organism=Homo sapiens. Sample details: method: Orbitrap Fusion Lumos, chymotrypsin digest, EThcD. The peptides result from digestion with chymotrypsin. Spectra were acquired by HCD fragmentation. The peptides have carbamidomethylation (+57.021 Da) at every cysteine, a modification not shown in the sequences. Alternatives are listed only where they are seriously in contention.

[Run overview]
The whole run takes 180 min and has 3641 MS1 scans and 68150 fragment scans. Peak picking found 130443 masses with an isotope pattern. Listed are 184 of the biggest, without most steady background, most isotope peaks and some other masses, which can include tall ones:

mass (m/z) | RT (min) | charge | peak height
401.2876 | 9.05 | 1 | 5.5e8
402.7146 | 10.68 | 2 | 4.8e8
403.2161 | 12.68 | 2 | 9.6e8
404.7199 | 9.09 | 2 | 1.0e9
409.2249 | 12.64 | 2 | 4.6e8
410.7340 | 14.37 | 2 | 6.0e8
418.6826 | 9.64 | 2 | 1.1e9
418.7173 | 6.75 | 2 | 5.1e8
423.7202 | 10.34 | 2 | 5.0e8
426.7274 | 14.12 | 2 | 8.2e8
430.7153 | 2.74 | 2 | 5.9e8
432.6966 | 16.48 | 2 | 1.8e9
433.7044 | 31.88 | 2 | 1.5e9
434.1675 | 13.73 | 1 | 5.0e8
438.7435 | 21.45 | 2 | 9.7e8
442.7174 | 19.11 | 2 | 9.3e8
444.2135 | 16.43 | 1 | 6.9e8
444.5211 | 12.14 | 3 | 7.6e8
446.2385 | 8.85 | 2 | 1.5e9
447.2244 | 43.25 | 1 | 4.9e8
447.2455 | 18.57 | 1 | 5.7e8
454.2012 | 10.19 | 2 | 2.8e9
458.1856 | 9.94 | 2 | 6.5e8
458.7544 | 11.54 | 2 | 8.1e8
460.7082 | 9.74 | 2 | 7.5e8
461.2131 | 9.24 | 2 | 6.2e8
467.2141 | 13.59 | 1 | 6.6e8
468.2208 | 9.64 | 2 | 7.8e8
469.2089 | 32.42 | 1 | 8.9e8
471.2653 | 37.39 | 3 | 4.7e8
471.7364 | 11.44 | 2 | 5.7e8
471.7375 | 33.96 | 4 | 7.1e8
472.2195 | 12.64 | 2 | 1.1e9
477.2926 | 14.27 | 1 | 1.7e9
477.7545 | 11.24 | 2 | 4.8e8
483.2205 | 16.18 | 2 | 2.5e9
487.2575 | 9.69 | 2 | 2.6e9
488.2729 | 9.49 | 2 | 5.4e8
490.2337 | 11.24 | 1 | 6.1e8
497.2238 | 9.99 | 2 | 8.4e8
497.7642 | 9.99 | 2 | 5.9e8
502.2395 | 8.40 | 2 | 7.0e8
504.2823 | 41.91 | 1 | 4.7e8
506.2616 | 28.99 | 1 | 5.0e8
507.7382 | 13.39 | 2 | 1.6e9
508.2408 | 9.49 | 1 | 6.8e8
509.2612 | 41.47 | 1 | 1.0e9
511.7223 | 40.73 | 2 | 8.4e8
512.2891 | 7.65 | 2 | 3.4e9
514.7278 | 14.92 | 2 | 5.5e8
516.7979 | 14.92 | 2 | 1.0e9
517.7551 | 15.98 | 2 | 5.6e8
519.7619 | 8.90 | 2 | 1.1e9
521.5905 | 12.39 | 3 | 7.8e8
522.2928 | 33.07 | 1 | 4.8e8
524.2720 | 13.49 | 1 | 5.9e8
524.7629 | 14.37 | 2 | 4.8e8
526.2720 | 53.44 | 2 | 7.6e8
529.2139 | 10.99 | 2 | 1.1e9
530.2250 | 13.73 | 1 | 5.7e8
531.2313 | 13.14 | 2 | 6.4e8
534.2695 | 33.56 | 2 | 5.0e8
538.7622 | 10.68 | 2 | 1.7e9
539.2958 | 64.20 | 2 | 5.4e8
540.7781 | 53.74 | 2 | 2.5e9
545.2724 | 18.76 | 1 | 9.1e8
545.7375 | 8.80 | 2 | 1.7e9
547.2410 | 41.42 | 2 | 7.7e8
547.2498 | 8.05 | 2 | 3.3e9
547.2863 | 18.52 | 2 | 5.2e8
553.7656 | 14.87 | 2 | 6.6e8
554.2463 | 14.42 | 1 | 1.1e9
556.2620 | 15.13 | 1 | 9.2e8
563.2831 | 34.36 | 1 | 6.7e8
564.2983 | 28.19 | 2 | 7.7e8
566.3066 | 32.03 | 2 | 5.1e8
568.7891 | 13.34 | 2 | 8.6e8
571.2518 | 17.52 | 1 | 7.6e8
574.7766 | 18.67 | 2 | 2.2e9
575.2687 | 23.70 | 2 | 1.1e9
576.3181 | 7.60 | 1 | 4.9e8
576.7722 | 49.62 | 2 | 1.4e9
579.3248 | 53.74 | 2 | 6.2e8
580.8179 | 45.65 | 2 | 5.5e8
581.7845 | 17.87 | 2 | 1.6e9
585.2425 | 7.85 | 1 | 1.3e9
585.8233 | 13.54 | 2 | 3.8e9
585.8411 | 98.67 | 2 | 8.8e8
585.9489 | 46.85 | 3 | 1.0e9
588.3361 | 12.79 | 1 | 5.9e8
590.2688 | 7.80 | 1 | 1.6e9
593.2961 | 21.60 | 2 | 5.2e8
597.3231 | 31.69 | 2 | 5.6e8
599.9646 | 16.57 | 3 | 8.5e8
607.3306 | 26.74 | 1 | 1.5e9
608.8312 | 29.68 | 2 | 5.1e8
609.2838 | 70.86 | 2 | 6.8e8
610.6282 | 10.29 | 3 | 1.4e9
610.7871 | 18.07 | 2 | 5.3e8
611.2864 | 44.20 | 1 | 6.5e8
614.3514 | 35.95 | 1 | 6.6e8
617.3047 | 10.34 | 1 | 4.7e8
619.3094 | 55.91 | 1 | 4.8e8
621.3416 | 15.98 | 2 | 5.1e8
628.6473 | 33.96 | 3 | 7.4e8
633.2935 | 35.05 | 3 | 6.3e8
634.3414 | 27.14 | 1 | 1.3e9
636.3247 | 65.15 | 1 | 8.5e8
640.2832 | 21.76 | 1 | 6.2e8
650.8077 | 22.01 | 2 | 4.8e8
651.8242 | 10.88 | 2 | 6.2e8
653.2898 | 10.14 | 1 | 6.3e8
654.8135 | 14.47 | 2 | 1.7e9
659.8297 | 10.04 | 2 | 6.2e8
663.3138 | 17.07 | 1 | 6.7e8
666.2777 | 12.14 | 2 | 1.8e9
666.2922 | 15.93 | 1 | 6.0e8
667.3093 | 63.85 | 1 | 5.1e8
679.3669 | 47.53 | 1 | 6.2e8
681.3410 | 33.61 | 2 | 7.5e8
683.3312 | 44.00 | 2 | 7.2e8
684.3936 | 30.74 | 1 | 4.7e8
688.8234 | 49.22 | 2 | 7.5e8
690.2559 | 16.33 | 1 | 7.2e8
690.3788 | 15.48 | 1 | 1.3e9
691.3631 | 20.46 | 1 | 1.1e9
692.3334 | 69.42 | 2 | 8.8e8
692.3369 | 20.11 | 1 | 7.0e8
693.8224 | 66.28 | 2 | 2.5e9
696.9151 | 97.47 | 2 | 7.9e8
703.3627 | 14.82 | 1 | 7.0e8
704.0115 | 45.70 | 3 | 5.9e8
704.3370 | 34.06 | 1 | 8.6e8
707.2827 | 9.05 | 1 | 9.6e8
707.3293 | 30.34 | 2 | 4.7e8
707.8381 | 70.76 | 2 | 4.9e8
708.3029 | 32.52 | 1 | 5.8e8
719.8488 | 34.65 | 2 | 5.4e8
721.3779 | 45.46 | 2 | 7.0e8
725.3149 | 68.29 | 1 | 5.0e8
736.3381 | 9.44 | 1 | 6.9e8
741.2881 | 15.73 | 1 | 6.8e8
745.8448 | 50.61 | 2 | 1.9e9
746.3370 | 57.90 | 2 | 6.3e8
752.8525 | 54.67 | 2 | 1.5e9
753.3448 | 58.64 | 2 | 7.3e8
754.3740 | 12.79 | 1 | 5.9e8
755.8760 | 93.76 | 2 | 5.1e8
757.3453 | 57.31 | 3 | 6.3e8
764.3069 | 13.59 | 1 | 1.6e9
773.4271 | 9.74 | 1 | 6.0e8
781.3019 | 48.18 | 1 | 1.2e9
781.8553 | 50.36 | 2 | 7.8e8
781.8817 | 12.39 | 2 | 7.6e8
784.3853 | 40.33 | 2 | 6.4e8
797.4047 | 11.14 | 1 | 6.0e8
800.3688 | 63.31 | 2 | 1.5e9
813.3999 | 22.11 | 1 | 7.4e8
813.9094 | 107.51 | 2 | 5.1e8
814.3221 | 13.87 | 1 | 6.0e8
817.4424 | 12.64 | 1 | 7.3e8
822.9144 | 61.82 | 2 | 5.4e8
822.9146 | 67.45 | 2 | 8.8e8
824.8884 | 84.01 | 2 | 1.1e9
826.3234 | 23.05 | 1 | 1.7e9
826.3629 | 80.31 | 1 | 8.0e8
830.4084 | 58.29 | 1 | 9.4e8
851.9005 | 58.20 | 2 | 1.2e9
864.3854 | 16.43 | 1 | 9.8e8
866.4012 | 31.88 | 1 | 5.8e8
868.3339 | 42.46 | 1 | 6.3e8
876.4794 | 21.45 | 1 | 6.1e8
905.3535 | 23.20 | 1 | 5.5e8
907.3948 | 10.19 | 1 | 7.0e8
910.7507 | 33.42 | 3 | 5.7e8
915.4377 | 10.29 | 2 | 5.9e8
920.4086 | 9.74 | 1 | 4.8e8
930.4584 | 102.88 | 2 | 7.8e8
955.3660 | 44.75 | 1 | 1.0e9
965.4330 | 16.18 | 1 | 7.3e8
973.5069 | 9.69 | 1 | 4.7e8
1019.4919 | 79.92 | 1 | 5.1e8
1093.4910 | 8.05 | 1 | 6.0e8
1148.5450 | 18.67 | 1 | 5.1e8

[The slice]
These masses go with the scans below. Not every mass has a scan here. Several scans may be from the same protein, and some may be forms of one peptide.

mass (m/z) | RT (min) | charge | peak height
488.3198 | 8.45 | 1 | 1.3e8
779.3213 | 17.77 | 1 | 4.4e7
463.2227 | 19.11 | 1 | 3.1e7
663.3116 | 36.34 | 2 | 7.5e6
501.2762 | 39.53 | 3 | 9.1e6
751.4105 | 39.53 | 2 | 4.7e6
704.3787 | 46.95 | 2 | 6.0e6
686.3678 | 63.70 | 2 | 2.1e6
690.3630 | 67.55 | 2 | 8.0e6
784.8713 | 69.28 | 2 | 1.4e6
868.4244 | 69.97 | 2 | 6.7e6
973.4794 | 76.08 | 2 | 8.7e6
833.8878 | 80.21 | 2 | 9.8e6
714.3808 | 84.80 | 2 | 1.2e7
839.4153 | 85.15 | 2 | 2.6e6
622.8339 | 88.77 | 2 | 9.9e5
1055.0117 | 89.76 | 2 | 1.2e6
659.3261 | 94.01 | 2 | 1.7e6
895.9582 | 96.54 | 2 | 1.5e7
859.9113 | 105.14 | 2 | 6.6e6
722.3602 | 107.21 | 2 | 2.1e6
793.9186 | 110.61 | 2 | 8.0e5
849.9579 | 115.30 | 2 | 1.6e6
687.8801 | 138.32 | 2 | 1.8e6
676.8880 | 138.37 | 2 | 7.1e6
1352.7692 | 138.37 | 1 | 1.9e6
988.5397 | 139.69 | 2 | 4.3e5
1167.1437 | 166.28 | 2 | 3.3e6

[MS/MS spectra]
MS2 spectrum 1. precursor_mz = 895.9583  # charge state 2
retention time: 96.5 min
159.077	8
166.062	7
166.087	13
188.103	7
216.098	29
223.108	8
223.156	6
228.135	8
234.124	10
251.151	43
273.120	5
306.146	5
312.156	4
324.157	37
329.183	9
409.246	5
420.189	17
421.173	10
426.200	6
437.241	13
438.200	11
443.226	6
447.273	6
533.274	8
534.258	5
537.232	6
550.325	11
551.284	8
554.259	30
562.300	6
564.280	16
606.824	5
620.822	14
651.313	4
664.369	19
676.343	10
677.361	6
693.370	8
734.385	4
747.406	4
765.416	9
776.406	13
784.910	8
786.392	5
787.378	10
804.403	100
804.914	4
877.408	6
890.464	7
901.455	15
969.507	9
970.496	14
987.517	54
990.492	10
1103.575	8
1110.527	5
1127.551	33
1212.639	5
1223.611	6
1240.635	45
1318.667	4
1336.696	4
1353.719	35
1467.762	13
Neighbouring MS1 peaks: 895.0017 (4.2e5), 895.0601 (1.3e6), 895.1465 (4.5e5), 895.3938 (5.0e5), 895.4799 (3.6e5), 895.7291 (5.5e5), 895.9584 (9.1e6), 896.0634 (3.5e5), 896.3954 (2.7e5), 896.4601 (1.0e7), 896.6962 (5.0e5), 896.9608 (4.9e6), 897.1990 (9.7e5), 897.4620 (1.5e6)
Best match: LHPVDNQPPEILNTGF
Match probability: 99%
Fragment matches: 159.08 internal TG, 166.09 y1, 188.10 internal NT-CO, 216.10 internal NT, 223.11 y2, 223.16 a2, 228.14 internal LN, 251.15 b2, 273.12 internal NTG, 306.15 y3-H2O, 312.16 internal PVD, 324.16 y3, 329.18 internal LNT, 420.19 y4-H2O, 421.17 y4-NH3, 426.20 internal PVDN, 437.24 internal PPEI, 438.20 y4, 447.27 b4, 533.27 y5-H2O, 534.26 y5-NH3, 550.33 internal PPEIL, 551.28 y5, 554.26 internal PVDNQ, 562.30 b5, 564.28 b10^2+, 620.82 b11^2+, 651.31 internal PVDNQP, 664.37 y6, 676.34 b6, 677.36 b12^2+, 734.39 b13^2+, 776.41 a7, 784.91 b14^2+, 786.39 b7-H2O, 787.38 b7-NH3, 804.40 b7, 804.91 b15-NH3^2+, 890.46 y8, 901.46 b8, 969.51 y9-H2O, 970.50 y9-NH3, 987.52 y9, 1110.53 b10-NH3, 1127.55 b10, 1212.64 a11, 1223.61 b11-NH3, 1240.64 b11, 1336.70 b12-NH3, 1353.72 b12, 1467.76 b13

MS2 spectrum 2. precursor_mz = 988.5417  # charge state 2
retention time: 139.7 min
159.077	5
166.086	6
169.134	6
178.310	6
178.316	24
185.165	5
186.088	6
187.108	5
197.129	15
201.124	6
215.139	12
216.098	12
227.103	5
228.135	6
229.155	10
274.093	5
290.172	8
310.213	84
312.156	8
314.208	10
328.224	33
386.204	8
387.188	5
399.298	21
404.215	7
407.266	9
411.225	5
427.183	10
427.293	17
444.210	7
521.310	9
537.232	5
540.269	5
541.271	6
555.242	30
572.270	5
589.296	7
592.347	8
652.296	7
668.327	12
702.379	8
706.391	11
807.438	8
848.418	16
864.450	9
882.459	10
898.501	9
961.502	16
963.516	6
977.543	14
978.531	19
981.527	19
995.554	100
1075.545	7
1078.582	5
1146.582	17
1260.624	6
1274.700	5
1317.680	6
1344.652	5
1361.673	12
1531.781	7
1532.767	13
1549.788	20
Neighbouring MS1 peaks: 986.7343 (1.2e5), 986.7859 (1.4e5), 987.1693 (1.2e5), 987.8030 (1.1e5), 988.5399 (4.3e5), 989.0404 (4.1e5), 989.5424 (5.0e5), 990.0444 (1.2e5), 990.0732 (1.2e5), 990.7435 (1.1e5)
Best match: ITLVPVDDQPPVLNANTGL
Match probability: 99%
Fragment matches: 159.08 internal TG, 186.09 internal NA, 197.13 b2-H2O, 215.14 b2, 216.10 internal NT, 228.14 internal LN, 290.17 y3, 310.21 b3-H2O, 312.16 internal PVD, 314.21 internal TLV, 328.22 b3, 386.20 y4-H2O, 387.19 y4-NH3, 399.30 a4, 404.22 y4, 407.27 internal PPVL, 411.23 internal VPVD, 427.18 internal PVDD, 427.29 b4, 521.31 internal PPVLN, 555.24 internal PVDDQ, 572.27 y6-NH3, 589.30 y6, 592.35 internal PPVLNA, 652.30 internal PVDDQP, 702.38 y7, 898.50 y9, 963.52 b9-H2O, 977.54 y10-H2O, 978.53 y10-NH3, 981.53 b9, 995.55 y10, 1078.58 b10, 1274.70 b12, 1531.78 y15-H2O, 1532.77 y15-NH3, 1549.79 y15

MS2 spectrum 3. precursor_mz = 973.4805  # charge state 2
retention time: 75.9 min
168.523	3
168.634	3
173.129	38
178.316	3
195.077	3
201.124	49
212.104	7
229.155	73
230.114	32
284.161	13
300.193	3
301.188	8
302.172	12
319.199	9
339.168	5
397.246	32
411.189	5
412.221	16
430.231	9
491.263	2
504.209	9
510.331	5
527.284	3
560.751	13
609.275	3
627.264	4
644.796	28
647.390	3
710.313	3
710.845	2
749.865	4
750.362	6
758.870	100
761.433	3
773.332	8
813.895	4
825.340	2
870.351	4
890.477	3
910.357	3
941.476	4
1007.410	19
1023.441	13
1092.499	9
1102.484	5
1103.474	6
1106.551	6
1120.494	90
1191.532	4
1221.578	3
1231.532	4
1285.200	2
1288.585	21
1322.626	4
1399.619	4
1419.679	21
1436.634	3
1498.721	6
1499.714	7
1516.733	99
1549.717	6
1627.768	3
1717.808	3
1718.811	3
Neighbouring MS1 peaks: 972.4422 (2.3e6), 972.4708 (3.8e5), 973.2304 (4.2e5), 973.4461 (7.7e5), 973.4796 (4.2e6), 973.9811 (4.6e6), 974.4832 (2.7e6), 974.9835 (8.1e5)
Best match: TVTQPPTDTDENHLPAPL
Match probability: 99%
Fragment matches: 173.13 a2, 201.12 b2, 212.10 internal TQ-H2O, 229.16 y2, 230.11 internal TQ, 284.16 b3-H2O, 300.19 y3, 302.17 b3, 397.25 y4, 411.19 internal PPTD, 412.22 b4-H2O, 430.23 b4, 510.33 y5, 527.28 b5, 627.26 internal PPTDTD, 647.39 y6, 710.31 b13-NH3^2+, 749.87 y14-H2O^2+, 750.36 y14-NH3^2+, 758.87 y14^2+, 761.43 y7, 813.90 y15-H2O^2+, 890.48 y8, 1106.55 y10, 1221.58 y11, 1322.63 y12, 1419.68 y13, 1436.63 b13, 1498.72 y14-H2O, 1499.71 y14-NH3, 1516.73 y14, 1549.72 b14, 1627.77 y15-NH3, 1717.81 b16, 1718.81 b16 M+1

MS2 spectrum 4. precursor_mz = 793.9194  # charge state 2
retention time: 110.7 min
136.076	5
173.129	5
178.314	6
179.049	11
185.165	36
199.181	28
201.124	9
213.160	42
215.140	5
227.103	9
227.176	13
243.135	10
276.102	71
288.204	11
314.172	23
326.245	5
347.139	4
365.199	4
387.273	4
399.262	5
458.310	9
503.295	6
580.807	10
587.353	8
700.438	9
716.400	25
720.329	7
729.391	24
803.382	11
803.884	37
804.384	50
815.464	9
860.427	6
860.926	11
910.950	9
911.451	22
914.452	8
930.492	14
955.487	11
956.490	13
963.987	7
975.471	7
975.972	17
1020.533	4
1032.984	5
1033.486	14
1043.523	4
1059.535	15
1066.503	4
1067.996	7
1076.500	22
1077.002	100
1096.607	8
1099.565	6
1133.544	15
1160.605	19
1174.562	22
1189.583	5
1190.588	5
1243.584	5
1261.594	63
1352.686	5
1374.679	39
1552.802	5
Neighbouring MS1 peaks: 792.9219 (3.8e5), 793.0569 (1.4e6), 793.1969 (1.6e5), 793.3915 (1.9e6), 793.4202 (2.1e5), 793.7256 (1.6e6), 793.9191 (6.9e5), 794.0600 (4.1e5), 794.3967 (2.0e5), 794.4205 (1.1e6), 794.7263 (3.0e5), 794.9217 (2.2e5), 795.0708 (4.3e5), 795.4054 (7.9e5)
Best match: LVISDEDDLEAVRL
Match probability: 99%
Fragment matches: 185.17 a2, 213.16 b2, 288.20 y2, 314.17 internal LEA, 326.25 b3, 387.27 y3, 458.31 y4, 587.35 y5, 700.44 y6, 815.46 y7, 930.49 y8, 1059.54 y9, 1174.56 y10, 1243.58 y11-H2O, 1261.59 y11, 1374.68 y12

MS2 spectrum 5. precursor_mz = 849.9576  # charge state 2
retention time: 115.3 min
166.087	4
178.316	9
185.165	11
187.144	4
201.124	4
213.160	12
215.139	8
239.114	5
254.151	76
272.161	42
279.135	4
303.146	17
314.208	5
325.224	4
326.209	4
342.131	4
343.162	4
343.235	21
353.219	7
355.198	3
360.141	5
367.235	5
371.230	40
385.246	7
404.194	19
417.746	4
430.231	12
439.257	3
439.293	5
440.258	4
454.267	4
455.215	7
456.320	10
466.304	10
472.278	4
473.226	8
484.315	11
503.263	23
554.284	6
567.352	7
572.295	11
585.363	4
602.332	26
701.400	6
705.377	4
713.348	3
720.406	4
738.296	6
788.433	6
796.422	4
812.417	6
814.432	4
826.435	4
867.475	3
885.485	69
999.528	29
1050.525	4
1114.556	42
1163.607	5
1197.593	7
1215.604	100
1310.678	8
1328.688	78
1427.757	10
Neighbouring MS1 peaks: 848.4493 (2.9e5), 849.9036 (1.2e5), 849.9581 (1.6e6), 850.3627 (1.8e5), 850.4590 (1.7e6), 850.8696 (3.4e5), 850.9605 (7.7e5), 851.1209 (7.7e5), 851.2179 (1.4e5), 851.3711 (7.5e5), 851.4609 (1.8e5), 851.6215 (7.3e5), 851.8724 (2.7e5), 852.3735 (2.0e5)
Best match: GTLVLTDNPSVVVTHF
Match probability: 99%
Fragment matches: 166.09 y1, 185.17 internal LV-CO, 187.14 internal TL-CO, 201.12 internal VT, 213.16 internal LV, 215.14 internal TL, 239.11 internal TH, 254.15 b3-H2O, 272.16 b3, 303.15 y2, 314.21 internal TLV, 343.24 a4, 353.22 b4-H2O, 371.23 b4, 385.25 internal SVVV, 404.19 y3, 456.32 a5, 466.30 b5-H2O, 484.32 b5, 503.26 y4, 567.35 b6-H2O, 585.36 b6, 602.33 y5, 701.40 y6, 705.38 y13-H2O^2+, 788.43 y7, 796.42 b8-H2O, 814.43 b8, 867.48 y8-H2O, 885.49 y8, 999.53 y9, 1114.56 y10, 1197.59 y11-H2O, 1215.60 y11, 1310.68 y12-H2O, 1328.69 y12, 1427.76 y13

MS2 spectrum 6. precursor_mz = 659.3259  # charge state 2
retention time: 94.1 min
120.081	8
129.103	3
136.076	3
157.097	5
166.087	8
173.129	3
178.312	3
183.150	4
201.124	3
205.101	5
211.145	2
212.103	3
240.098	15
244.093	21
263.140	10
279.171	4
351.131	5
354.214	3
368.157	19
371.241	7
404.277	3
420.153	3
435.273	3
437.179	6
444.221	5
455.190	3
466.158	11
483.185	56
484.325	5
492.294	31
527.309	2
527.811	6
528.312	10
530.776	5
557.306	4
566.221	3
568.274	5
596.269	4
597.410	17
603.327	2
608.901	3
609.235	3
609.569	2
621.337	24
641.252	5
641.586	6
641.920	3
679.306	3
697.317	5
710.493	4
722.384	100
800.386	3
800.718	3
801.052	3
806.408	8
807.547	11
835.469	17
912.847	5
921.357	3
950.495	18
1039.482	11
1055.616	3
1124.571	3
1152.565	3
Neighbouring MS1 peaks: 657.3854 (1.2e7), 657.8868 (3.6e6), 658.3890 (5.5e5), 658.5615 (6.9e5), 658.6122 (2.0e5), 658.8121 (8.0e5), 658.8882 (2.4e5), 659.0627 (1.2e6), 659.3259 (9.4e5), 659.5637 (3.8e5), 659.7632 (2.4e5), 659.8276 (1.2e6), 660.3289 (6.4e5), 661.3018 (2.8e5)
Best match: [Gln->pyro-Glu]-QQQDITEGRLF
Match probability: 99%
Fragment matches: 120.08 Imm-F, 166.09 y1, 212.10 a2, 240.10 b2, 244.09 internal QD, 279.17 y2, 351.13 b3-NH3, 368.16 b3, 435.27 y3, 444.22 internal TEGR, 455.19 a4, 466.16 b4-NH3, 483.19 b4, 492.29 y4, 530.78 y9-H2O^2+, 568.27 b10-NH3^2+, 596.27 b5, 603.33 y5-H2O, 621.34 y5, 679.31 b6-H2O, 697.32 b6, 722.38 y6, 835.47 y7, 950.50 y8, 1039.48 b9, 1124.57 a10, 1152.57 b10

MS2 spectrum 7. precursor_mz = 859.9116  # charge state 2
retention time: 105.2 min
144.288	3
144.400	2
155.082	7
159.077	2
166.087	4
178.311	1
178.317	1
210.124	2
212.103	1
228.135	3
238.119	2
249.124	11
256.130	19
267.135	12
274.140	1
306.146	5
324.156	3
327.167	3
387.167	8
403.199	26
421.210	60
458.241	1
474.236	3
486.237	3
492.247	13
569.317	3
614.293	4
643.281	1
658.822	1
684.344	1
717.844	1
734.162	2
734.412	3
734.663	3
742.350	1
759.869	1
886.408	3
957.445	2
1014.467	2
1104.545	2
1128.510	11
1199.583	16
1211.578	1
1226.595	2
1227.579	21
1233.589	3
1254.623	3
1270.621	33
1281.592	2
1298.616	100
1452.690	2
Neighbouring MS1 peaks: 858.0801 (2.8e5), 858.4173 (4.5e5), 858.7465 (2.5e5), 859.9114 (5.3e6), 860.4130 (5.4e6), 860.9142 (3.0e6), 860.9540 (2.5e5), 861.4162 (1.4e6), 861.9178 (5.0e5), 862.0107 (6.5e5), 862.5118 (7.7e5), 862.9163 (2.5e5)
Best match: [Gln->pyro-Glu]-QFQVEDRAGNVAPGTF
Match probability: 99%
Fragment matches: 155.08 internal PG, 159.08 internal GT, 166.09 y1, 228.14 internal QV, 238.12 internal PGT-H2O, 249.12 y2-H2O, 256.13 internal PGT, 267.14 y2, 306.15 y3-H2O, 324.16 y3, 327.17 internal APGT, 387.17 b3, 403.20 y4-H2O, 421.21 y4, 458.24 a4, 474.24 y5-H2O, 486.24 b4, 492.25 y5, 614.29 b11^2+, 717.84 b14-H2O^2+, 886.41 b7, 957.45 b8, 1014.47 b9, 1104.55 y11, 1128.51 b10, 1199.58 a11, 1227.58 b11, 1233.59 y12, 1270.62 a12, 1281.59 b12-NH3, 1298.62 b12, 1452.69 b14

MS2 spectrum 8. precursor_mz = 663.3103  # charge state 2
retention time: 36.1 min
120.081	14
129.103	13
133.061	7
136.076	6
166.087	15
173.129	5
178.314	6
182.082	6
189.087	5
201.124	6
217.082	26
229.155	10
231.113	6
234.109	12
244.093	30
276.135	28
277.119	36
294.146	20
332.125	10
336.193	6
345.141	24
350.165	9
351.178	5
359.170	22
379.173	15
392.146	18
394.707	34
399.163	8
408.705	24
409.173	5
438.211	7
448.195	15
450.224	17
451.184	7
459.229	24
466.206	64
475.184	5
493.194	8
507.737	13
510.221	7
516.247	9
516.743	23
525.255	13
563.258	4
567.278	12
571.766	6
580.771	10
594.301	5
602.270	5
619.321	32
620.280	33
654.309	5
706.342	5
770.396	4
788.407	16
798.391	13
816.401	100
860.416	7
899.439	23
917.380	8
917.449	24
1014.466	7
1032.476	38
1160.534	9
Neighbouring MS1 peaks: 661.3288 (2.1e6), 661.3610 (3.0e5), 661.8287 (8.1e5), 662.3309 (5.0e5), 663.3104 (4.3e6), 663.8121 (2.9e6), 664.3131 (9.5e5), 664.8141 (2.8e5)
Best match: SGPHSPGPVTDQF
Match probability: 99%
Fragment matches: 120.08 Imm-F, 166.09 y1, 173.13 internal VT-CO, 189.09 internal TD-CO, 201.12 internal VT, 217.08 internal TD, 244.09 internal DQ, 276.14 y2-H2O, 277.12 y2-NH3, 294.15 y2, 345.14 internal TDQ, 350.17 b8-H2O^2+, 351.18 a4, 359.17 b8^2+, 379.17 b4, 392.15 y3-NH3, 408.71 b9^2+, 409.17 y3, 438.21 a5, 448.20 b5-H2O, 450.22 b10-H2O^2+, 459.23 b10^2+, 466.21 b5, 493.19 y4-NH3, 507.74 b11-H2O^2+, 510.22 y4, 516.74 b11^2+, 563.26 b6, 567.28 internal PGPVTD, 571.77 b12-H2O^2+, 580.77 b12^2+, 602.27 b7-H2O, 620.28 b7, 654.31 prec-H2O^2+, 706.34 y6, 788.41 a9, 798.39 b9-H2O, 816.40 b9, 860.42 y8, 899.44 b10-H2O, 917.45 b10, 1014.47 b11-H2O, 1032.48 b11, 1160.53 b12

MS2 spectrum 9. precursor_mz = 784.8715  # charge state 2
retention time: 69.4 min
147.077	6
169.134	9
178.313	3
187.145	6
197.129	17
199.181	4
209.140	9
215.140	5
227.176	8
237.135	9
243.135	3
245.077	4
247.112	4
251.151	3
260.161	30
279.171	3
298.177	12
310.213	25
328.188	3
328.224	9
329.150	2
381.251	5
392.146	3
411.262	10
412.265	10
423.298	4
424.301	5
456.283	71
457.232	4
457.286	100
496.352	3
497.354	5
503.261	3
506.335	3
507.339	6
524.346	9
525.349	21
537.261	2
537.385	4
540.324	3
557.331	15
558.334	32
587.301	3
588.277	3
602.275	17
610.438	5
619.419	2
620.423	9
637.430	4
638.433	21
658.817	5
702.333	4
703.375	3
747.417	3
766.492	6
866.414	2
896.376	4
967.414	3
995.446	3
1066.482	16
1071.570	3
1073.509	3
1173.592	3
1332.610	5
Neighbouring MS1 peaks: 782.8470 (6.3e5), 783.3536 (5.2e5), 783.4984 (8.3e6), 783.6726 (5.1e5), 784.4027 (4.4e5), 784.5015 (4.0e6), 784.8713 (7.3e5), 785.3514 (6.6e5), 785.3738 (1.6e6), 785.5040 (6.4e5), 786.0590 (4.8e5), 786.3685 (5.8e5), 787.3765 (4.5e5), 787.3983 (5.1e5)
Best match: HVNDVDTDVAHISF
Match probability: 90%
Fragment matches: 209.14 a2, 237.14 b2, 503.26 y4, 602.28 b11^2+, 658.82 b12^2+, 702.33 b13^2+, 896.38 b8, 995.45 b9, 1066.48 b10, 1332.61 y12

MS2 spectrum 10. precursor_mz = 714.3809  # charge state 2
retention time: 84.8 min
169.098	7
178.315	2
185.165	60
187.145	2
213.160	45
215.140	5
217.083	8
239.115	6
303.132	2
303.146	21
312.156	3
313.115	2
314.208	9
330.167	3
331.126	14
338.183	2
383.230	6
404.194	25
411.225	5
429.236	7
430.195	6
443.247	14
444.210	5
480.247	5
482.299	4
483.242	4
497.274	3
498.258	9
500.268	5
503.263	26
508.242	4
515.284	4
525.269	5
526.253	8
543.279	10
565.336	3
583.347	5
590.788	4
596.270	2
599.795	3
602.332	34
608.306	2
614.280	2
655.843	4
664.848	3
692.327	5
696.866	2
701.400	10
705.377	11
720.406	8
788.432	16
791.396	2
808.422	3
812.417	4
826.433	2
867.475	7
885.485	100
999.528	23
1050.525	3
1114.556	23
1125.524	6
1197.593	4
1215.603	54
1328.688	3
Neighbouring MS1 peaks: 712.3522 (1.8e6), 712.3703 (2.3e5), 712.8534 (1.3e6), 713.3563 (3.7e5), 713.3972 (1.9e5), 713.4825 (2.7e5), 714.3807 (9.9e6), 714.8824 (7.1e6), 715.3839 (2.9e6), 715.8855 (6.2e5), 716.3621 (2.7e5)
Relative to scan 5, the neutral mass is about 271.15 Da lighter. Recurring here: scan 5's y5, y6, y7, y8, y9, y10, y11 and y12. Moved by the same mass: that scan's b5 to 213.16 (b2 here), b6 to 314.21 (b3 here), b8 to 543.28 (b5 here).
Best match: VLTDNPSVVVTHF
Match probability: 99%
Fragment matches: 185.17 a2, 187.15 internal LT-CO, 213.16 b2, 215.14 internal LT, 217.08 internal TD, 239.12 internal TH, 303.15 y2, 312.16 internal LTD-H2O, 313.12 internal TDN-H2O, 314.21 b3, 330.17 internal LTD, 331.13 internal TDN, 338.18 internal VTH, 383.23 internal PSVV, 404.19 y3, 411.23 b4-H2O, 429.24 b4, 443.25 y8^2+, 444.21 internal LTDN, 482.30 internal PSVVV, 500.27 y9^2+, 503.26 y4, 515.28 a5, 525.27 b5-H2O, 526.25 b5-NH3, 543.28 b5, 583.35 internal PSVVVT, 599.80 y11-NH3^2+, 602.33 y5, 608.31 y11^2+, 655.84 y12-H2O^2+, 664.85 y12^2+, 701.40 y6, 705.38 prec-H2O^2+, 788.43 y7, 808.42 b8-H2O, 826.43 b8, 867.48 y8-H2O, 885.49 y8, 999.53 y9, 1114.56 y10, 1197.59 y11-H2O, 1215.60 y11, 1328.69 y12

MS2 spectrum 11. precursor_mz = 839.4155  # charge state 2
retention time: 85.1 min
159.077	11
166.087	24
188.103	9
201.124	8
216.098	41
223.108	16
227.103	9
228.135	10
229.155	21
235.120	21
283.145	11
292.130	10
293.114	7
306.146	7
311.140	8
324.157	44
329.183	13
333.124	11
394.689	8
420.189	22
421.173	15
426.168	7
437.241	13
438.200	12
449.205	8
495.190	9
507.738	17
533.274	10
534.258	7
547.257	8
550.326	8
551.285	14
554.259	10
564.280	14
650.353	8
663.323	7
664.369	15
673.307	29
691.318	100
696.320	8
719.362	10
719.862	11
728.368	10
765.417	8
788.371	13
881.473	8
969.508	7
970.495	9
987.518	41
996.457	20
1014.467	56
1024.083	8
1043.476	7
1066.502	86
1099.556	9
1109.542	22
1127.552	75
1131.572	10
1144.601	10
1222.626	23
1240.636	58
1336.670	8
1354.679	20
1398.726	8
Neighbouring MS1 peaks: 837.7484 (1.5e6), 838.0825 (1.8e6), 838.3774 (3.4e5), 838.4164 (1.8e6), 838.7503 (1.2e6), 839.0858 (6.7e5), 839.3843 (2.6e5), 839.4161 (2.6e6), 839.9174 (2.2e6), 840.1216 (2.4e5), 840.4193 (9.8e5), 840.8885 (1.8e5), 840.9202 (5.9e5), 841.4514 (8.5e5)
Against scan 1, this peptide measures about 113.09 Da lighter. Recurring here: that scan's y1, y2, y3, y4, y5, y6 and y9. Moved by the same mass, divided by the ion's charge: scan 1's b7 to 691.32 (b6 here), b8 to 788.37 (b7 here), b10 to 1014.47 (b9 here), b10^2+ to 507.74 (b9^2+ here), b11 to 1127.55 (b10 here).
Best match: HPVDNQPPEILNTGF
Match probability: 99%
Fragment matches: 159.08 internal TG, 166.09 y1, 188.10 internal NT-CO, 216.10 internal NT, 223.11 y2, 227.10 internal PE, 228.14 internal LN, 235.12 b2, 306.15 y3-H2O, 324.16 y3, 329.18 internal LNT, 394.69 b7^2+, 420.19 y4-H2O, 421.17 y4-NH3, 437.24 internal PPEI, 438.20 y4, 507.74 b9^2+, 533.27 y5-H2O, 534.26 y5-NH3, 550.33 internal PPEIL, 551.29 y5, 554.26 internal PVDNQ, 564.28 b10^2+, 663.32 a6, 664.37 y6, 673.31 b6-H2O, 691.32 b6, 719.36 b13-H2O^2+, 719.86 b13-H2O^2+ M+1, 728.37 b13^2+, 788.37 b7, 969.51 y9-H2O, 970.50 y9-NH3, 987.52 y9, 996.46 b9-H2O, 1014.47 b9, 1099.56 a10, 1109.54 b10-H2O, 1127.55 b10, 1222.63 b11-H2O, 1240.64 b11, 1336.67 b12-H2O, 1354.68 b12

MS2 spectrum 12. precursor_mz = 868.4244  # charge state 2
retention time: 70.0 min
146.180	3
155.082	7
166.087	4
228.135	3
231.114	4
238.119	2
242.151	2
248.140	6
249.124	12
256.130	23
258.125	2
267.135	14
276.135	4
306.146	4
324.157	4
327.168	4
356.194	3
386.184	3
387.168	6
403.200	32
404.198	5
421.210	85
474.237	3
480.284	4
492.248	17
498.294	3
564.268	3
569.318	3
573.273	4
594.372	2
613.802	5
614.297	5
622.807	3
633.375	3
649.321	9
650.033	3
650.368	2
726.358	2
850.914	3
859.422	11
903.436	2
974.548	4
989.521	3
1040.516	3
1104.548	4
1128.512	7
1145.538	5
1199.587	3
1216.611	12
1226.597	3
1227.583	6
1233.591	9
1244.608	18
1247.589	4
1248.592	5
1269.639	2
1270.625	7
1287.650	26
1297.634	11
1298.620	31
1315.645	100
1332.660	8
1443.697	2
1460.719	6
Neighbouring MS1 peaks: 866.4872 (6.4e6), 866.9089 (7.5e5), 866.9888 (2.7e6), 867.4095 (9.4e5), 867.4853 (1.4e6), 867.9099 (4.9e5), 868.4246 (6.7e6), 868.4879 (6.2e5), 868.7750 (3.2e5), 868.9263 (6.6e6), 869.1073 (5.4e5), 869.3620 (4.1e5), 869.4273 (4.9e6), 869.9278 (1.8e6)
Against scan 7, the neutral mass is about 17.03 Da heavier. Shared peaks include scan 7's y1, y2, y3, y4, y5, y11 and y12. Moved by the same mass, divided by the ion's charge: that scan's b3 to 404.20, b7 to 903.44, b10 to 1145.54, b11 to 1244.61, b11^2+ to 622.81.
Best match: QFQVEDRAGNVAPGTF
Match probability: 99%
Fragment matches: 155.08 internal PG, 166.09 y1, 228.14 internal QV, 238.12 internal PGT-H2O, 248.14 a2, 249.12 y2-H2O, 256.13 internal PGT, 258.13 b2-H2O, 267.14 y2, 276.14 b2, 306.15 y3-H2O, 324.16 y3, 327.17 internal APGT, 386.18 b3-H2O, 387.17 b3-NH3, 403.20 y4-H2O, 404.20 b3, 421.21 y4, 474.24 y5-H2O, 492.25 y5, 564.27 b10-H2O^2+, 573.27 b10^2+, 613.80 b11-H2O^2+, 614.30 b5-H2O, 622.81 b11^2+, 649.32 b12-H2O^2+, 726.36 b14-H2O^2+, 859.42 prec-H2O^2+, 903.44 b7, 989.52 y10, 1104.55 y11, 1128.51 b10-NH3, 1145.54 b10, 1216.61 a11, 1226.60 b11-H2O, 1227.58 b11-NH3, 1233.59 y12, 1244.61 b11, 1287.65 a12, 1297.63 b12-H2O, 1298.62 b12-NH3, 1315.65 b12, 1332.66 y13, 1443.70 y14-NH3, 1460.72 y14

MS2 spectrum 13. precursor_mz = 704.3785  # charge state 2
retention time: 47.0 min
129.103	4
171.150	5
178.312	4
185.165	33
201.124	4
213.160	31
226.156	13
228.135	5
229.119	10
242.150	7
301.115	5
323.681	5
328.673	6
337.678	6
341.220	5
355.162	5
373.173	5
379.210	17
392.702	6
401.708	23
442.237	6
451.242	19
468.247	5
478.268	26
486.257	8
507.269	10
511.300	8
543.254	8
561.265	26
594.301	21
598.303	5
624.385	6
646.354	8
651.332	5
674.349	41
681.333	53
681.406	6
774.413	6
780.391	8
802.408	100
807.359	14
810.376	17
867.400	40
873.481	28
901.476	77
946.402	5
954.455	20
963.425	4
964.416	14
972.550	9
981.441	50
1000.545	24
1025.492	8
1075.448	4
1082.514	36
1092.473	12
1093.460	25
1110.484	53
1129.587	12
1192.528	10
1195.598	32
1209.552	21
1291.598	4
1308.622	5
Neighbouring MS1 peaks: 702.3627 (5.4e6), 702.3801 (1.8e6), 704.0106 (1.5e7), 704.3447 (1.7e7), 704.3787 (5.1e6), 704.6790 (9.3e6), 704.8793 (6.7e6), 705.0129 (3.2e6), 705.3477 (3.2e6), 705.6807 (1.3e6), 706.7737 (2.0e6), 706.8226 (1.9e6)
Best match: VILGASSGSSAPKSF
Match probability: 90%
Fragment matches: 185.17 a2, 213.16 b2, 478.27 y4, 598.30 y13^2+, 780.39 y8, 954.46 y10, 1025.49 y11, 1082.51 y12, 1195.60 y13

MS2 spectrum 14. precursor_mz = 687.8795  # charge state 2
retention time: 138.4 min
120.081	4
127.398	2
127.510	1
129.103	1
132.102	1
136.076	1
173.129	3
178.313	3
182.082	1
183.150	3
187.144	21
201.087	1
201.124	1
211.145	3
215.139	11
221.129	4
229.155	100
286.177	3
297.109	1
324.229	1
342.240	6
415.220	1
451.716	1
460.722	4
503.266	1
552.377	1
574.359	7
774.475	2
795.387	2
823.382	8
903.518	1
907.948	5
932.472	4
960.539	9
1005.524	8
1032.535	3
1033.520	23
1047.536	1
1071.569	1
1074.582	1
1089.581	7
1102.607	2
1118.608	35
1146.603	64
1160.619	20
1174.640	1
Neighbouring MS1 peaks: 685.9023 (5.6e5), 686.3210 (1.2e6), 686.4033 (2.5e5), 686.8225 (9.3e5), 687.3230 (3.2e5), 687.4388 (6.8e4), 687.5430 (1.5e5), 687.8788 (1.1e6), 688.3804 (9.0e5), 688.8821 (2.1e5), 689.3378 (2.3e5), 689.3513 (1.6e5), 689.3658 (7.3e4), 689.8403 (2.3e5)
Best match: TLAEGETVPILPL plus a sodium ion in place of a proton (+21.982 Da), site not determined
Match probability: 90%
Fragment matches: 132.10 y1, 173.13 internal TV-CO, 187.14 a2, 201.09 internal AE, 201.12 internal TV, 211.15 y2-H2O, 215.14 b2, 229.16 y2, 286.18 b3, 324.23 y3-H2O, 342.24 y3, 415.22 b4, 552.38 y5, 795.39 a8, 823.38 b8, 903.52 y8, 960.54 y9, 1005.52 a10, 1033.52 b10, 1071.57 y10-H2O, 1089.58 y10, 1118.61 a11, 1146.60 b11, 1160.62 y11

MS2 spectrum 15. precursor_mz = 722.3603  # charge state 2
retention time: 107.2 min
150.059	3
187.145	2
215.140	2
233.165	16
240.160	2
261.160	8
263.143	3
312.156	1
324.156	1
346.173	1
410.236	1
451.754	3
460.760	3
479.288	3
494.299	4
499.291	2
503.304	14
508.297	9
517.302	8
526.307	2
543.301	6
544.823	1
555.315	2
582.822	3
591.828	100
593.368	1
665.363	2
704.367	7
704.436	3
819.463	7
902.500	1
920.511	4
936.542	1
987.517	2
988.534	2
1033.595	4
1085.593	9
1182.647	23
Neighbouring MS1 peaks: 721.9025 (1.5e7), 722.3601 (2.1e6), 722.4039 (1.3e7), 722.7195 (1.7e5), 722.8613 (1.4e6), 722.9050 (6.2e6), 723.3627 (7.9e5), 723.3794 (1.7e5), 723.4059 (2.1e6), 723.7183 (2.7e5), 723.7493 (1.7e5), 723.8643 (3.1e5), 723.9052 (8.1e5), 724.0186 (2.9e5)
Best match: VDNQPPEILNTGF
Match probability: 35%
Fragment matches: 324.16 y3, 987.52 y9

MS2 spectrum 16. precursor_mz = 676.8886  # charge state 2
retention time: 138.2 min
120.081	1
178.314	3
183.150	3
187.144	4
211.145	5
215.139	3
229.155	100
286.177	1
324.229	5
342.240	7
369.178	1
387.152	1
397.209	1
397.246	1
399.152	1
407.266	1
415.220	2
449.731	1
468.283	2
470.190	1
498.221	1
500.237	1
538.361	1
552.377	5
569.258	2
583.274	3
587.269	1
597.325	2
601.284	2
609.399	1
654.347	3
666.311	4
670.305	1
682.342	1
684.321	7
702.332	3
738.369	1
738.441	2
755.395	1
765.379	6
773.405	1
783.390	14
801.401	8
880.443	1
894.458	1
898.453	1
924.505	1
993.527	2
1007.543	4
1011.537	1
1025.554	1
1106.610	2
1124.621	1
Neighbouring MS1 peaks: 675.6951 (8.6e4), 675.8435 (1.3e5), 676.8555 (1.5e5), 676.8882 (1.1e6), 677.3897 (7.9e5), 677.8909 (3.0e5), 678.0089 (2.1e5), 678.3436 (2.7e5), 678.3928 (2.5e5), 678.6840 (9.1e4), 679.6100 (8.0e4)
Compared with scan 14, the neutral mass is about 21.98 Da lighter. Shared peaks include that scan's b2, b3, b4, y2, y3 and y5. Shifted by that mass: that scan's b8 to 801.40, b10 to 1011.54, b11 to 1124.62.
Best match: TLAEGETVPILPL
Match probability: 99%
Fragment matches: 187.14 a2, 211.15 y2-H2O, 215.14 b2, 229.16 y2, 286.18 b3, 324.23 y3-H2O, 342.24 y3, 387.15 internal AEGE, 397.21 b4-H2O, 415.22 b4, 552.38 y5, 583.27 b6-H2O, 601.28 b6, 684.32 b7-H2O, 702.33 b7, 773.41 a8, 783.39 b8-H2O, 801.40 b8, 880.44 b9-H2O, 898.45 b9, 993.53 b10-H2O, 1011.54 b10, 1106.61 b11-H2O, 1124.62 b11

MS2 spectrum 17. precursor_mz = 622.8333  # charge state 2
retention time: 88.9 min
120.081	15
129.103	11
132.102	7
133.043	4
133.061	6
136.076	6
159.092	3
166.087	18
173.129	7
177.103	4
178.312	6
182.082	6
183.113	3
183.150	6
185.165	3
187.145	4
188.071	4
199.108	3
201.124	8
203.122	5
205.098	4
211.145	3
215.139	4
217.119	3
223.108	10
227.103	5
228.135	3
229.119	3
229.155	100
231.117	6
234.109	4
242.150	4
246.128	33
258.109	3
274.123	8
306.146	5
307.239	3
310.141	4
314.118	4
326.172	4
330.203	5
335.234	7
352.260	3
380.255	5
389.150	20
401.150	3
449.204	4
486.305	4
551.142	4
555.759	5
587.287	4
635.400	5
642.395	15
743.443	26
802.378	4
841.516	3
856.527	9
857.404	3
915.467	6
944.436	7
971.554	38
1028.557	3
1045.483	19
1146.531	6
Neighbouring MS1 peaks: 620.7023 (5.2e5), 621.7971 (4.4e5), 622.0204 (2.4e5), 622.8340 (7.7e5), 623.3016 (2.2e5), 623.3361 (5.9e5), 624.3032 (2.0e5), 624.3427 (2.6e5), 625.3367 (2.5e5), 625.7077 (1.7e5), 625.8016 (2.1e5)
Best match: MVVQESQLTPL
Match probability: 95%
Fragment matches: 132.10 y1, 203.12 a2, 211.15 y2-H2O, 229.16 y2, 231.12 b2, 330.20 y3, 587.29 b5, 802.38 b7, 915.47 b8
Probably co-isolated: CIDITGVRLPT (2+, m/z 622.84): 217.12 y2, 274.12 b2, 389.15 b3, 486.31 y4, 642.40 y6, 743.44 y7, 856.53 y8, 971.55 y9, 1028.56 b9

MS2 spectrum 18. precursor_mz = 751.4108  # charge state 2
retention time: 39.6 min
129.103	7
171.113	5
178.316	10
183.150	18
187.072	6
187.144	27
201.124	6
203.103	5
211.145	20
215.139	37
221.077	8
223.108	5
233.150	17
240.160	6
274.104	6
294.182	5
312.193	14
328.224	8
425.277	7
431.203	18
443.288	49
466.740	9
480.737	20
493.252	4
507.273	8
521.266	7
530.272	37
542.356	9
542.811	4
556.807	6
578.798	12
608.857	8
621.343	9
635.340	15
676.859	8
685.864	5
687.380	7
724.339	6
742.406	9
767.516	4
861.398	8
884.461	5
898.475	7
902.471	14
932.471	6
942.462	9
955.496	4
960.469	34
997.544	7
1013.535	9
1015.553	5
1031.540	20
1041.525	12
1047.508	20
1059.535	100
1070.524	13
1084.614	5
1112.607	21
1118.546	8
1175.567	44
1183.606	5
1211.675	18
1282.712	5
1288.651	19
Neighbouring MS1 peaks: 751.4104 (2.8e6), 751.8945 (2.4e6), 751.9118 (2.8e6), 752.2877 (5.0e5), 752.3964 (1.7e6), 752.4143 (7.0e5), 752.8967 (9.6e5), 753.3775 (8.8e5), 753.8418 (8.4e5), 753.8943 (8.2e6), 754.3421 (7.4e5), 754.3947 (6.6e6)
Best match: EVSDRHHVVPITL
Match probability: 99%
Fragment matches: 183.15 internal PI-CO, 201.12 a2, 211.15 internal PI, 215.14 y2-H2O, 233.15 y2, 294.18 internal PIT-H2O, 312.19 internal PIT, 328.22 y3-H2O, 425.28 y4-H2O, 431.20 b7^2+, 443.29 y4, 480.74 b8^2+, 521.27 b9-H2O^2+, 530.27 b9^2+, 542.36 y5, 578.80 b10^2+, 635.34 b11^2+, 676.86 b12-H2O^2+, 685.86 b12^2+, 724.34 b6, 742.41 prec-H2O^2+, 861.40 b7, 932.47 a8, 942.46 b8-H2O, 960.47 b8, 1031.54 a9, 1041.53 b9-H2O, 1059.54 b9

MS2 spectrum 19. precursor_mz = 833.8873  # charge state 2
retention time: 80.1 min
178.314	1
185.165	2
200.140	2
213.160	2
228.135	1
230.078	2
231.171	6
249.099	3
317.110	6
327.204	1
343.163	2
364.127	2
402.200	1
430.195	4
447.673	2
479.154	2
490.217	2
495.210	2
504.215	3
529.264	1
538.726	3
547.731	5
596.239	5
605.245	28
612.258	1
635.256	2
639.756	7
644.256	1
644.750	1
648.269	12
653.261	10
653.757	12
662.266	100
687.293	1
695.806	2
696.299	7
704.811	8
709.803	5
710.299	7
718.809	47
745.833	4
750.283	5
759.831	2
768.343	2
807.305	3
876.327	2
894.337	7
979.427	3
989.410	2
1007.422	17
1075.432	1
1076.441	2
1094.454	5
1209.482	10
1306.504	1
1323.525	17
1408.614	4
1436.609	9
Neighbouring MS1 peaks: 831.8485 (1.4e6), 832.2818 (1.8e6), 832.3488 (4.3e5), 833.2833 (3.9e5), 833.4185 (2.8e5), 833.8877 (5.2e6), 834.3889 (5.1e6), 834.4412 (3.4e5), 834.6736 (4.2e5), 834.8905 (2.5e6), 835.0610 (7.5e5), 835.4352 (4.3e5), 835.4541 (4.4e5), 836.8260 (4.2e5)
Best match: [Gln->pyro-Glu]-QHDDRDGSLSDNLVL
Match probability: 99%
Fragment matches: 200.14 internal NL-CO, 213.16 y2-H2O, 228.14 internal NL, 230.08 internal DN, 231.17 y2, 249.10 b2, 317.11 internal SDN, 327.20 internal NLV, 343.16 internal DNL, 364.13 b3, 430.20 internal LSDN, 447.67 b8^2+, 479.15 b4, 495.21 b9-H2O^2+, 504.22 b9^2+, 538.73 b10-H2O^2+, 547.73 b10^2+, 596.24 b11-H2O^2+, 605.25 b11^2+, 635.26 b5, 653.26 b12-H2O^2+, 653.76 b12-NH3^2+, 662.27 b12^2+, 709.80 b13-H2O^2+, 710.30 b13-NH3^2+, 718.81 b13^2+, 750.28 b6, 759.83 b14-NH3^2+, 768.34 b14^2+, 807.31 b7, 876.33 b8-H2O, 894.34 b8, 979.43 a9, 989.41 b9-H2O, 1007.42 b9, 1076.44 b10-H2O, 1094.45 b10, 1209.48 b11, 1306.50 b12-NH3, 1323.53 b12, 1408.61 a13, 1436.61 b13

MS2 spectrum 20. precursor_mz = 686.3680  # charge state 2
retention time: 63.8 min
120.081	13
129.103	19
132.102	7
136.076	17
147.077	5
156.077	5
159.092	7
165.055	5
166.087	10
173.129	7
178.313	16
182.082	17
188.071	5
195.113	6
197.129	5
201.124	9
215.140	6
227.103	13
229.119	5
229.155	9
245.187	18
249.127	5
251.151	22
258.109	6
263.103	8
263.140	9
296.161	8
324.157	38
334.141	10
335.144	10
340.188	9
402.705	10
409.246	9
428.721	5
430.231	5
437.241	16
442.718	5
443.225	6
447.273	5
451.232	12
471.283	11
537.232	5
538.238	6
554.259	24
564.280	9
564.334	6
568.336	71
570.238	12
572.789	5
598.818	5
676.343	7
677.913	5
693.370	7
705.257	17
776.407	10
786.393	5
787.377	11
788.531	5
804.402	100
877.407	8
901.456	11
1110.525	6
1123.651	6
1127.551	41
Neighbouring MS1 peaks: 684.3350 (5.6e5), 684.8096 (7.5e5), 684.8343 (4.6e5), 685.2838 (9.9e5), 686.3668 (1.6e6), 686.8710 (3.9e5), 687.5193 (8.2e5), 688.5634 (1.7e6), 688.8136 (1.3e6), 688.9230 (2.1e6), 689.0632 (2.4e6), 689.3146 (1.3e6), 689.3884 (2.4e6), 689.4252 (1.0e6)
Relative to scan 1, the neutral mass is about 419.18 Da lighter. Recurring here: that scan's b2, b4, b6, b7, b8, b10 and b10^2+. Moved by the same mass: that scan's y5 to 132.10 (y1 here), y6 to 245.19 (y2 here), y8 to 471.28 (y4 here), y9 to 568.34 (y5 here).
Best match: LHPVDNQPPEIL
Match probability: 98%
Fragment matches: 132.10 y1, 195.11 internal PP, 197.13 internal PV, 227.10 internal PE, 245.19 y2, 251.15 b2, 324.16 internal PPE, 340.19 internal PEI, 402.71 b7^2+, 437.24 internal PPEI, 442.72 b8-NH3^2+, 447.27 b4, 451.23 b8^2+, 471.28 y4, 554.26 internal PVDNQ, 564.28 b10^2+, 568.34 y5, 676.34 b6, 776.41 a7, 786.39 b7-H2O, 787.38 b7-NH3, 804.40 b7, 901.46 b8, 1110.53 b10-NH3, 1127.55 b10

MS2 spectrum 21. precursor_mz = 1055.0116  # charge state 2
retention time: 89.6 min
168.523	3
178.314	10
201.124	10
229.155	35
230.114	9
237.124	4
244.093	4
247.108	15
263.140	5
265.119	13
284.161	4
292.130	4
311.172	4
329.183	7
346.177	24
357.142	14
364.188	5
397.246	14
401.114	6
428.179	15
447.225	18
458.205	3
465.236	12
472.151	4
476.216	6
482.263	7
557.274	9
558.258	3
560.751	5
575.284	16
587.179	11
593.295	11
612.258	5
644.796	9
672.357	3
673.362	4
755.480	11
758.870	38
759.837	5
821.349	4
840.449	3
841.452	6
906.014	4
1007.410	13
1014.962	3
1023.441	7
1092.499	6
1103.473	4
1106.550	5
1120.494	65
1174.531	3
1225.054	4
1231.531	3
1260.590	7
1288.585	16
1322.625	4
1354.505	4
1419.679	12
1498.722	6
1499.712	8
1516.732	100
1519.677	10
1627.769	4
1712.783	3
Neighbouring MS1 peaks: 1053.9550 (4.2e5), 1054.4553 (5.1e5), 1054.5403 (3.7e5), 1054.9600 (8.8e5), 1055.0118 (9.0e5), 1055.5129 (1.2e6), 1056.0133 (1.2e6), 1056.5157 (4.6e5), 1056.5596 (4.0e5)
Against scan 3, this peptide measures about 163.06 Da heavier. Recurring here: that scan's y2, y4, y10, y12, y13, y14 and y14^2+. Moved by the same mass: scan 3's b2 to 364.19 (b3 here), b3 to 465.24 (b4 here), b4 to 593.30 (b5 here), b14 to 1712.78 (b15 here).
Best match: YTVTQPPTDTDENHLPAPL
Match probability: 99%
Fragment matches: 201.12 internal TV, 229.16 y2, 230.11 internal TQ, 237.12 a2, 244.09 internal EN, 247.11 b2-H2O, 265.12 b2, 311.17 internal VTQ-H2O, 329.18 internal VTQ, 346.18 b3-H2O, 364.19 b3, 397.25 y4, 447.23 b4-H2O, 465.24 b4, 575.28 b5-H2O, 593.30 b5, 758.87 y14^2+, 1106.55 y10, 1322.63 y12, 1419.68 y13, 1498.72 y14-H2O, 1499.71 y14-NH3, 1516.73 y14, 1627.77 y15-NH3, 1712.78 b15

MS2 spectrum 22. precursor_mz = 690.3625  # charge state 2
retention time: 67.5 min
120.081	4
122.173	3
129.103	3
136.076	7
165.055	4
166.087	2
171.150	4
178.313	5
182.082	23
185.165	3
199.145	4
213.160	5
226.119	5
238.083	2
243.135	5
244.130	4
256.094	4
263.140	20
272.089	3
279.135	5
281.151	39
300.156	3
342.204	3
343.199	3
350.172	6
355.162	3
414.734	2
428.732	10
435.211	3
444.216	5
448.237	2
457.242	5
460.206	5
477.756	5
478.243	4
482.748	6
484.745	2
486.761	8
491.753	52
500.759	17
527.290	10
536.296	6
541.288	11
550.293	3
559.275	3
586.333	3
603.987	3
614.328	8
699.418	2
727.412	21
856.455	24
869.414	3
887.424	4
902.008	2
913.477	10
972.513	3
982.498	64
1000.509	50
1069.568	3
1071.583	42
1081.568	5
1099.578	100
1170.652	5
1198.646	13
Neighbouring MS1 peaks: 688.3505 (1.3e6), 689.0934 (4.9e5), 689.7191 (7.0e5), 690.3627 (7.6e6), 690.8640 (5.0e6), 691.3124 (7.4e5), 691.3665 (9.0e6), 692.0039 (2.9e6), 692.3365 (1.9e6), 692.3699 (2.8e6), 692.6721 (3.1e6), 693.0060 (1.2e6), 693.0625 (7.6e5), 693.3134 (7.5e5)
Best match: TQRDILEGSVVY
Match probability: 99%
Fragment matches: 136.08 Imm-Y, 171.15 internal VV-CO, 182.08 y1, 199.15 internal VV, 226.12 internal GSV-H2O, 243.14 internal LE, 244.13 internal GSV, 263.14 y2-H2O, 281.15 y2, 300.16 internal LEG, 342.20 internal DIL, 343.20 internal GSVV, 428.73 b7^2+, 448.24 b8-H2O^2+, 457.24 b8^2+, 491.75 b9-H2O^2+, 500.76 b9^2+, 541.29 b10-H2O^2+, 550.29 b10^2+, 586.33 a5, 614.33 b5, 699.42 a6, 727.41 b6, 856.46 b7, 913.48 b8, 972.51 a9, 982.50 b9-H2O, 1000.51 b9, 1071.58 a10, 1081.57 b10-H2O, 1099.58 b10, 1170.65 a11, 1198.65 b11

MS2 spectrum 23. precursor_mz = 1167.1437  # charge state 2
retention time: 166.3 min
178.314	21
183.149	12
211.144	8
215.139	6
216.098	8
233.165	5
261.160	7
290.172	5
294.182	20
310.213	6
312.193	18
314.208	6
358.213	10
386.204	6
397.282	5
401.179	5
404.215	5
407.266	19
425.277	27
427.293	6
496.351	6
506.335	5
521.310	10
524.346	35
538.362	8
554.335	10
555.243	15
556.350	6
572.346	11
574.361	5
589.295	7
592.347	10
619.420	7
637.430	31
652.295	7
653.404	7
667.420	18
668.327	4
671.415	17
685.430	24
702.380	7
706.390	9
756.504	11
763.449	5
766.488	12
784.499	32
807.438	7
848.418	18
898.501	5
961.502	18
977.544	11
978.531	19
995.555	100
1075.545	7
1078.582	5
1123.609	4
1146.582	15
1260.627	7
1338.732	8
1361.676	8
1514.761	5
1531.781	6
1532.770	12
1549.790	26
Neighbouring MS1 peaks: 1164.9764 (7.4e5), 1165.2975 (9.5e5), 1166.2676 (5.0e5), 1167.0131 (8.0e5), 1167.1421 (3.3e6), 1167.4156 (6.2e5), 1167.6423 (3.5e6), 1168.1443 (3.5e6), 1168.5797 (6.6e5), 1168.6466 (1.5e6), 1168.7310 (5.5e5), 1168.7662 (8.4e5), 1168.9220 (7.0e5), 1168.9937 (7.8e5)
Against scan 2, the neutral mass is about 357.20 Da heavier. Recurring here: scan 2's y3, y4, y6, y7, y9, y10 and y15. Shifted by that mass: that scan's b2 to 572.35 (b5 here), b3 to 685.43 (b6 here), b4 to 784.50 (b7 here), b9 to 1338.73 (b12 here).
Best match: LFPITLVPVDDQPPVLNANTGL
Match probability: 99%
Fragment matches: 183.15 internal PI-CO, 211.14 internal PI, 215.14 internal IT, 216.10 internal NT, 233.17 a2, 261.16 b2, 290.17 y3, 294.18 internal PPV, 310.21 internal LVP, 312.19 internal PIT, 314.21 internal TLV, 358.21 b3, 386.20 y4-H2O, 401.18 internal NANT, 404.22 y4, 407.27 internal PPVL, 425.28 internal PITL, 427.29 internal ITLV, 521.31 internal PPVLN, 524.35 internal PITLV, 554.34 b5-H2O, 555.24 internal PVDDQ, 572.35 b5, 589.30 y6, 592.35 internal PPVLNA, 652.30 internal PVDDQP, 667.42 b6-H2O, 685.43 b6, 702.38 y7, 756.50 a7, 766.49 b7-H2O, 784.50 b7, 898.50 y9, 977.54 y10-H2O, 978.53 y10-NH3, 995.56 y10, 1123.61 y11, 1338.73 b12, 1531.78 y15-H2O, 1532.77 y15-NH3, 1549.79 y15

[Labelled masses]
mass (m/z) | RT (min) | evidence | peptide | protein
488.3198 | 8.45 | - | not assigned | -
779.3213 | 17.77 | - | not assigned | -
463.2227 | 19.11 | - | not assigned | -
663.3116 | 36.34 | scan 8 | SGPHSPGPVTDQF | FREM2
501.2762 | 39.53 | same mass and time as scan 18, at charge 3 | EVSDRHHVVPITL | FREM2
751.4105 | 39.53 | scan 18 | EVSDRHHVVPITL | FREM2
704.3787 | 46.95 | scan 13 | VILGASSGSSAPKSF | FREM2
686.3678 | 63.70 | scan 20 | LHPVDNQPPEIL | FREM2
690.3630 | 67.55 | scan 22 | TQRDILEGSVVY | FREM2
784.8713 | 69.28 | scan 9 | HVNDVDTDVAHISF | FREM2
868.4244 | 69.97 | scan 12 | QFQVEDRAGNVAPGTF | FREM2
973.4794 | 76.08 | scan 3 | TVTQPPTDTDENHLPAPL | FREM2
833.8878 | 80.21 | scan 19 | [Gln->pyro-Glu]-QHDDRDGSLSDNLVL | FREM2
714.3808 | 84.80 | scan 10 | VLTDNPSVVVTHF | FREM2
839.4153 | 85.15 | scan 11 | HPVDNQPPEILNTGF | FREM2
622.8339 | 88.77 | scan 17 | MVVQESQLTPL | FREM2
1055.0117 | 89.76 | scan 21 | YTVTQPPTDTDENHLPAPL | FREM2
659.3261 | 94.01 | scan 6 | [Gln->pyro-Glu]-QQQDITEGRLF | FREM2
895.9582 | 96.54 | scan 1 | LHPVDNQPPEILNTGF | FREM2
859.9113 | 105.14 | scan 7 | [Gln->pyro-Glu]-QFQVEDRAGNVAPGTF | FREM2
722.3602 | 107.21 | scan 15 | VDNQPPEILNTGF (only a guess) | FREM2, if the peptide is right
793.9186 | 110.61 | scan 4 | LVISDEDDLEAVRL | FREM2
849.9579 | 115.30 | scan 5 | GTLVLTDNPSVVVTHF | FREM2
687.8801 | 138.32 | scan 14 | TLAEGETVPILPL with a sodium ion in place of a proton (+21.982 Da); the site is not settled | FREM2
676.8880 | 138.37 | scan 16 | TLAEGETVPILPL | FREM2
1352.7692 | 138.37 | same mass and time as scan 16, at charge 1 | TLAEGETVPILPL | FREM2
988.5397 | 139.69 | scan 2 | ITLVPVDDQPPVLNANTGL | FREM2
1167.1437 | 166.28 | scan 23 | LFPITLVPVDDQPPVLNANTGL | FREM2

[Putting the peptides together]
- Scans 1, 2, 3, 4, 5, 6, 7, 8, 9, 10, 11, 12, 13, 14, 16, 17, 18, 19, 20, 21, 22 and 23: 20 peptides of FRAS1-related extracellular matrix protein 2 (FREM2, Q5SZK8). These scans cover residues 468-481, 493-507, 520-534, 548-582, 644-654, 658-670, 711-721, 740-774, 803-818, 822-837, 853-866, 917-929 and 1005-1016 of its 3169 residues. Scan 15 may belong here too.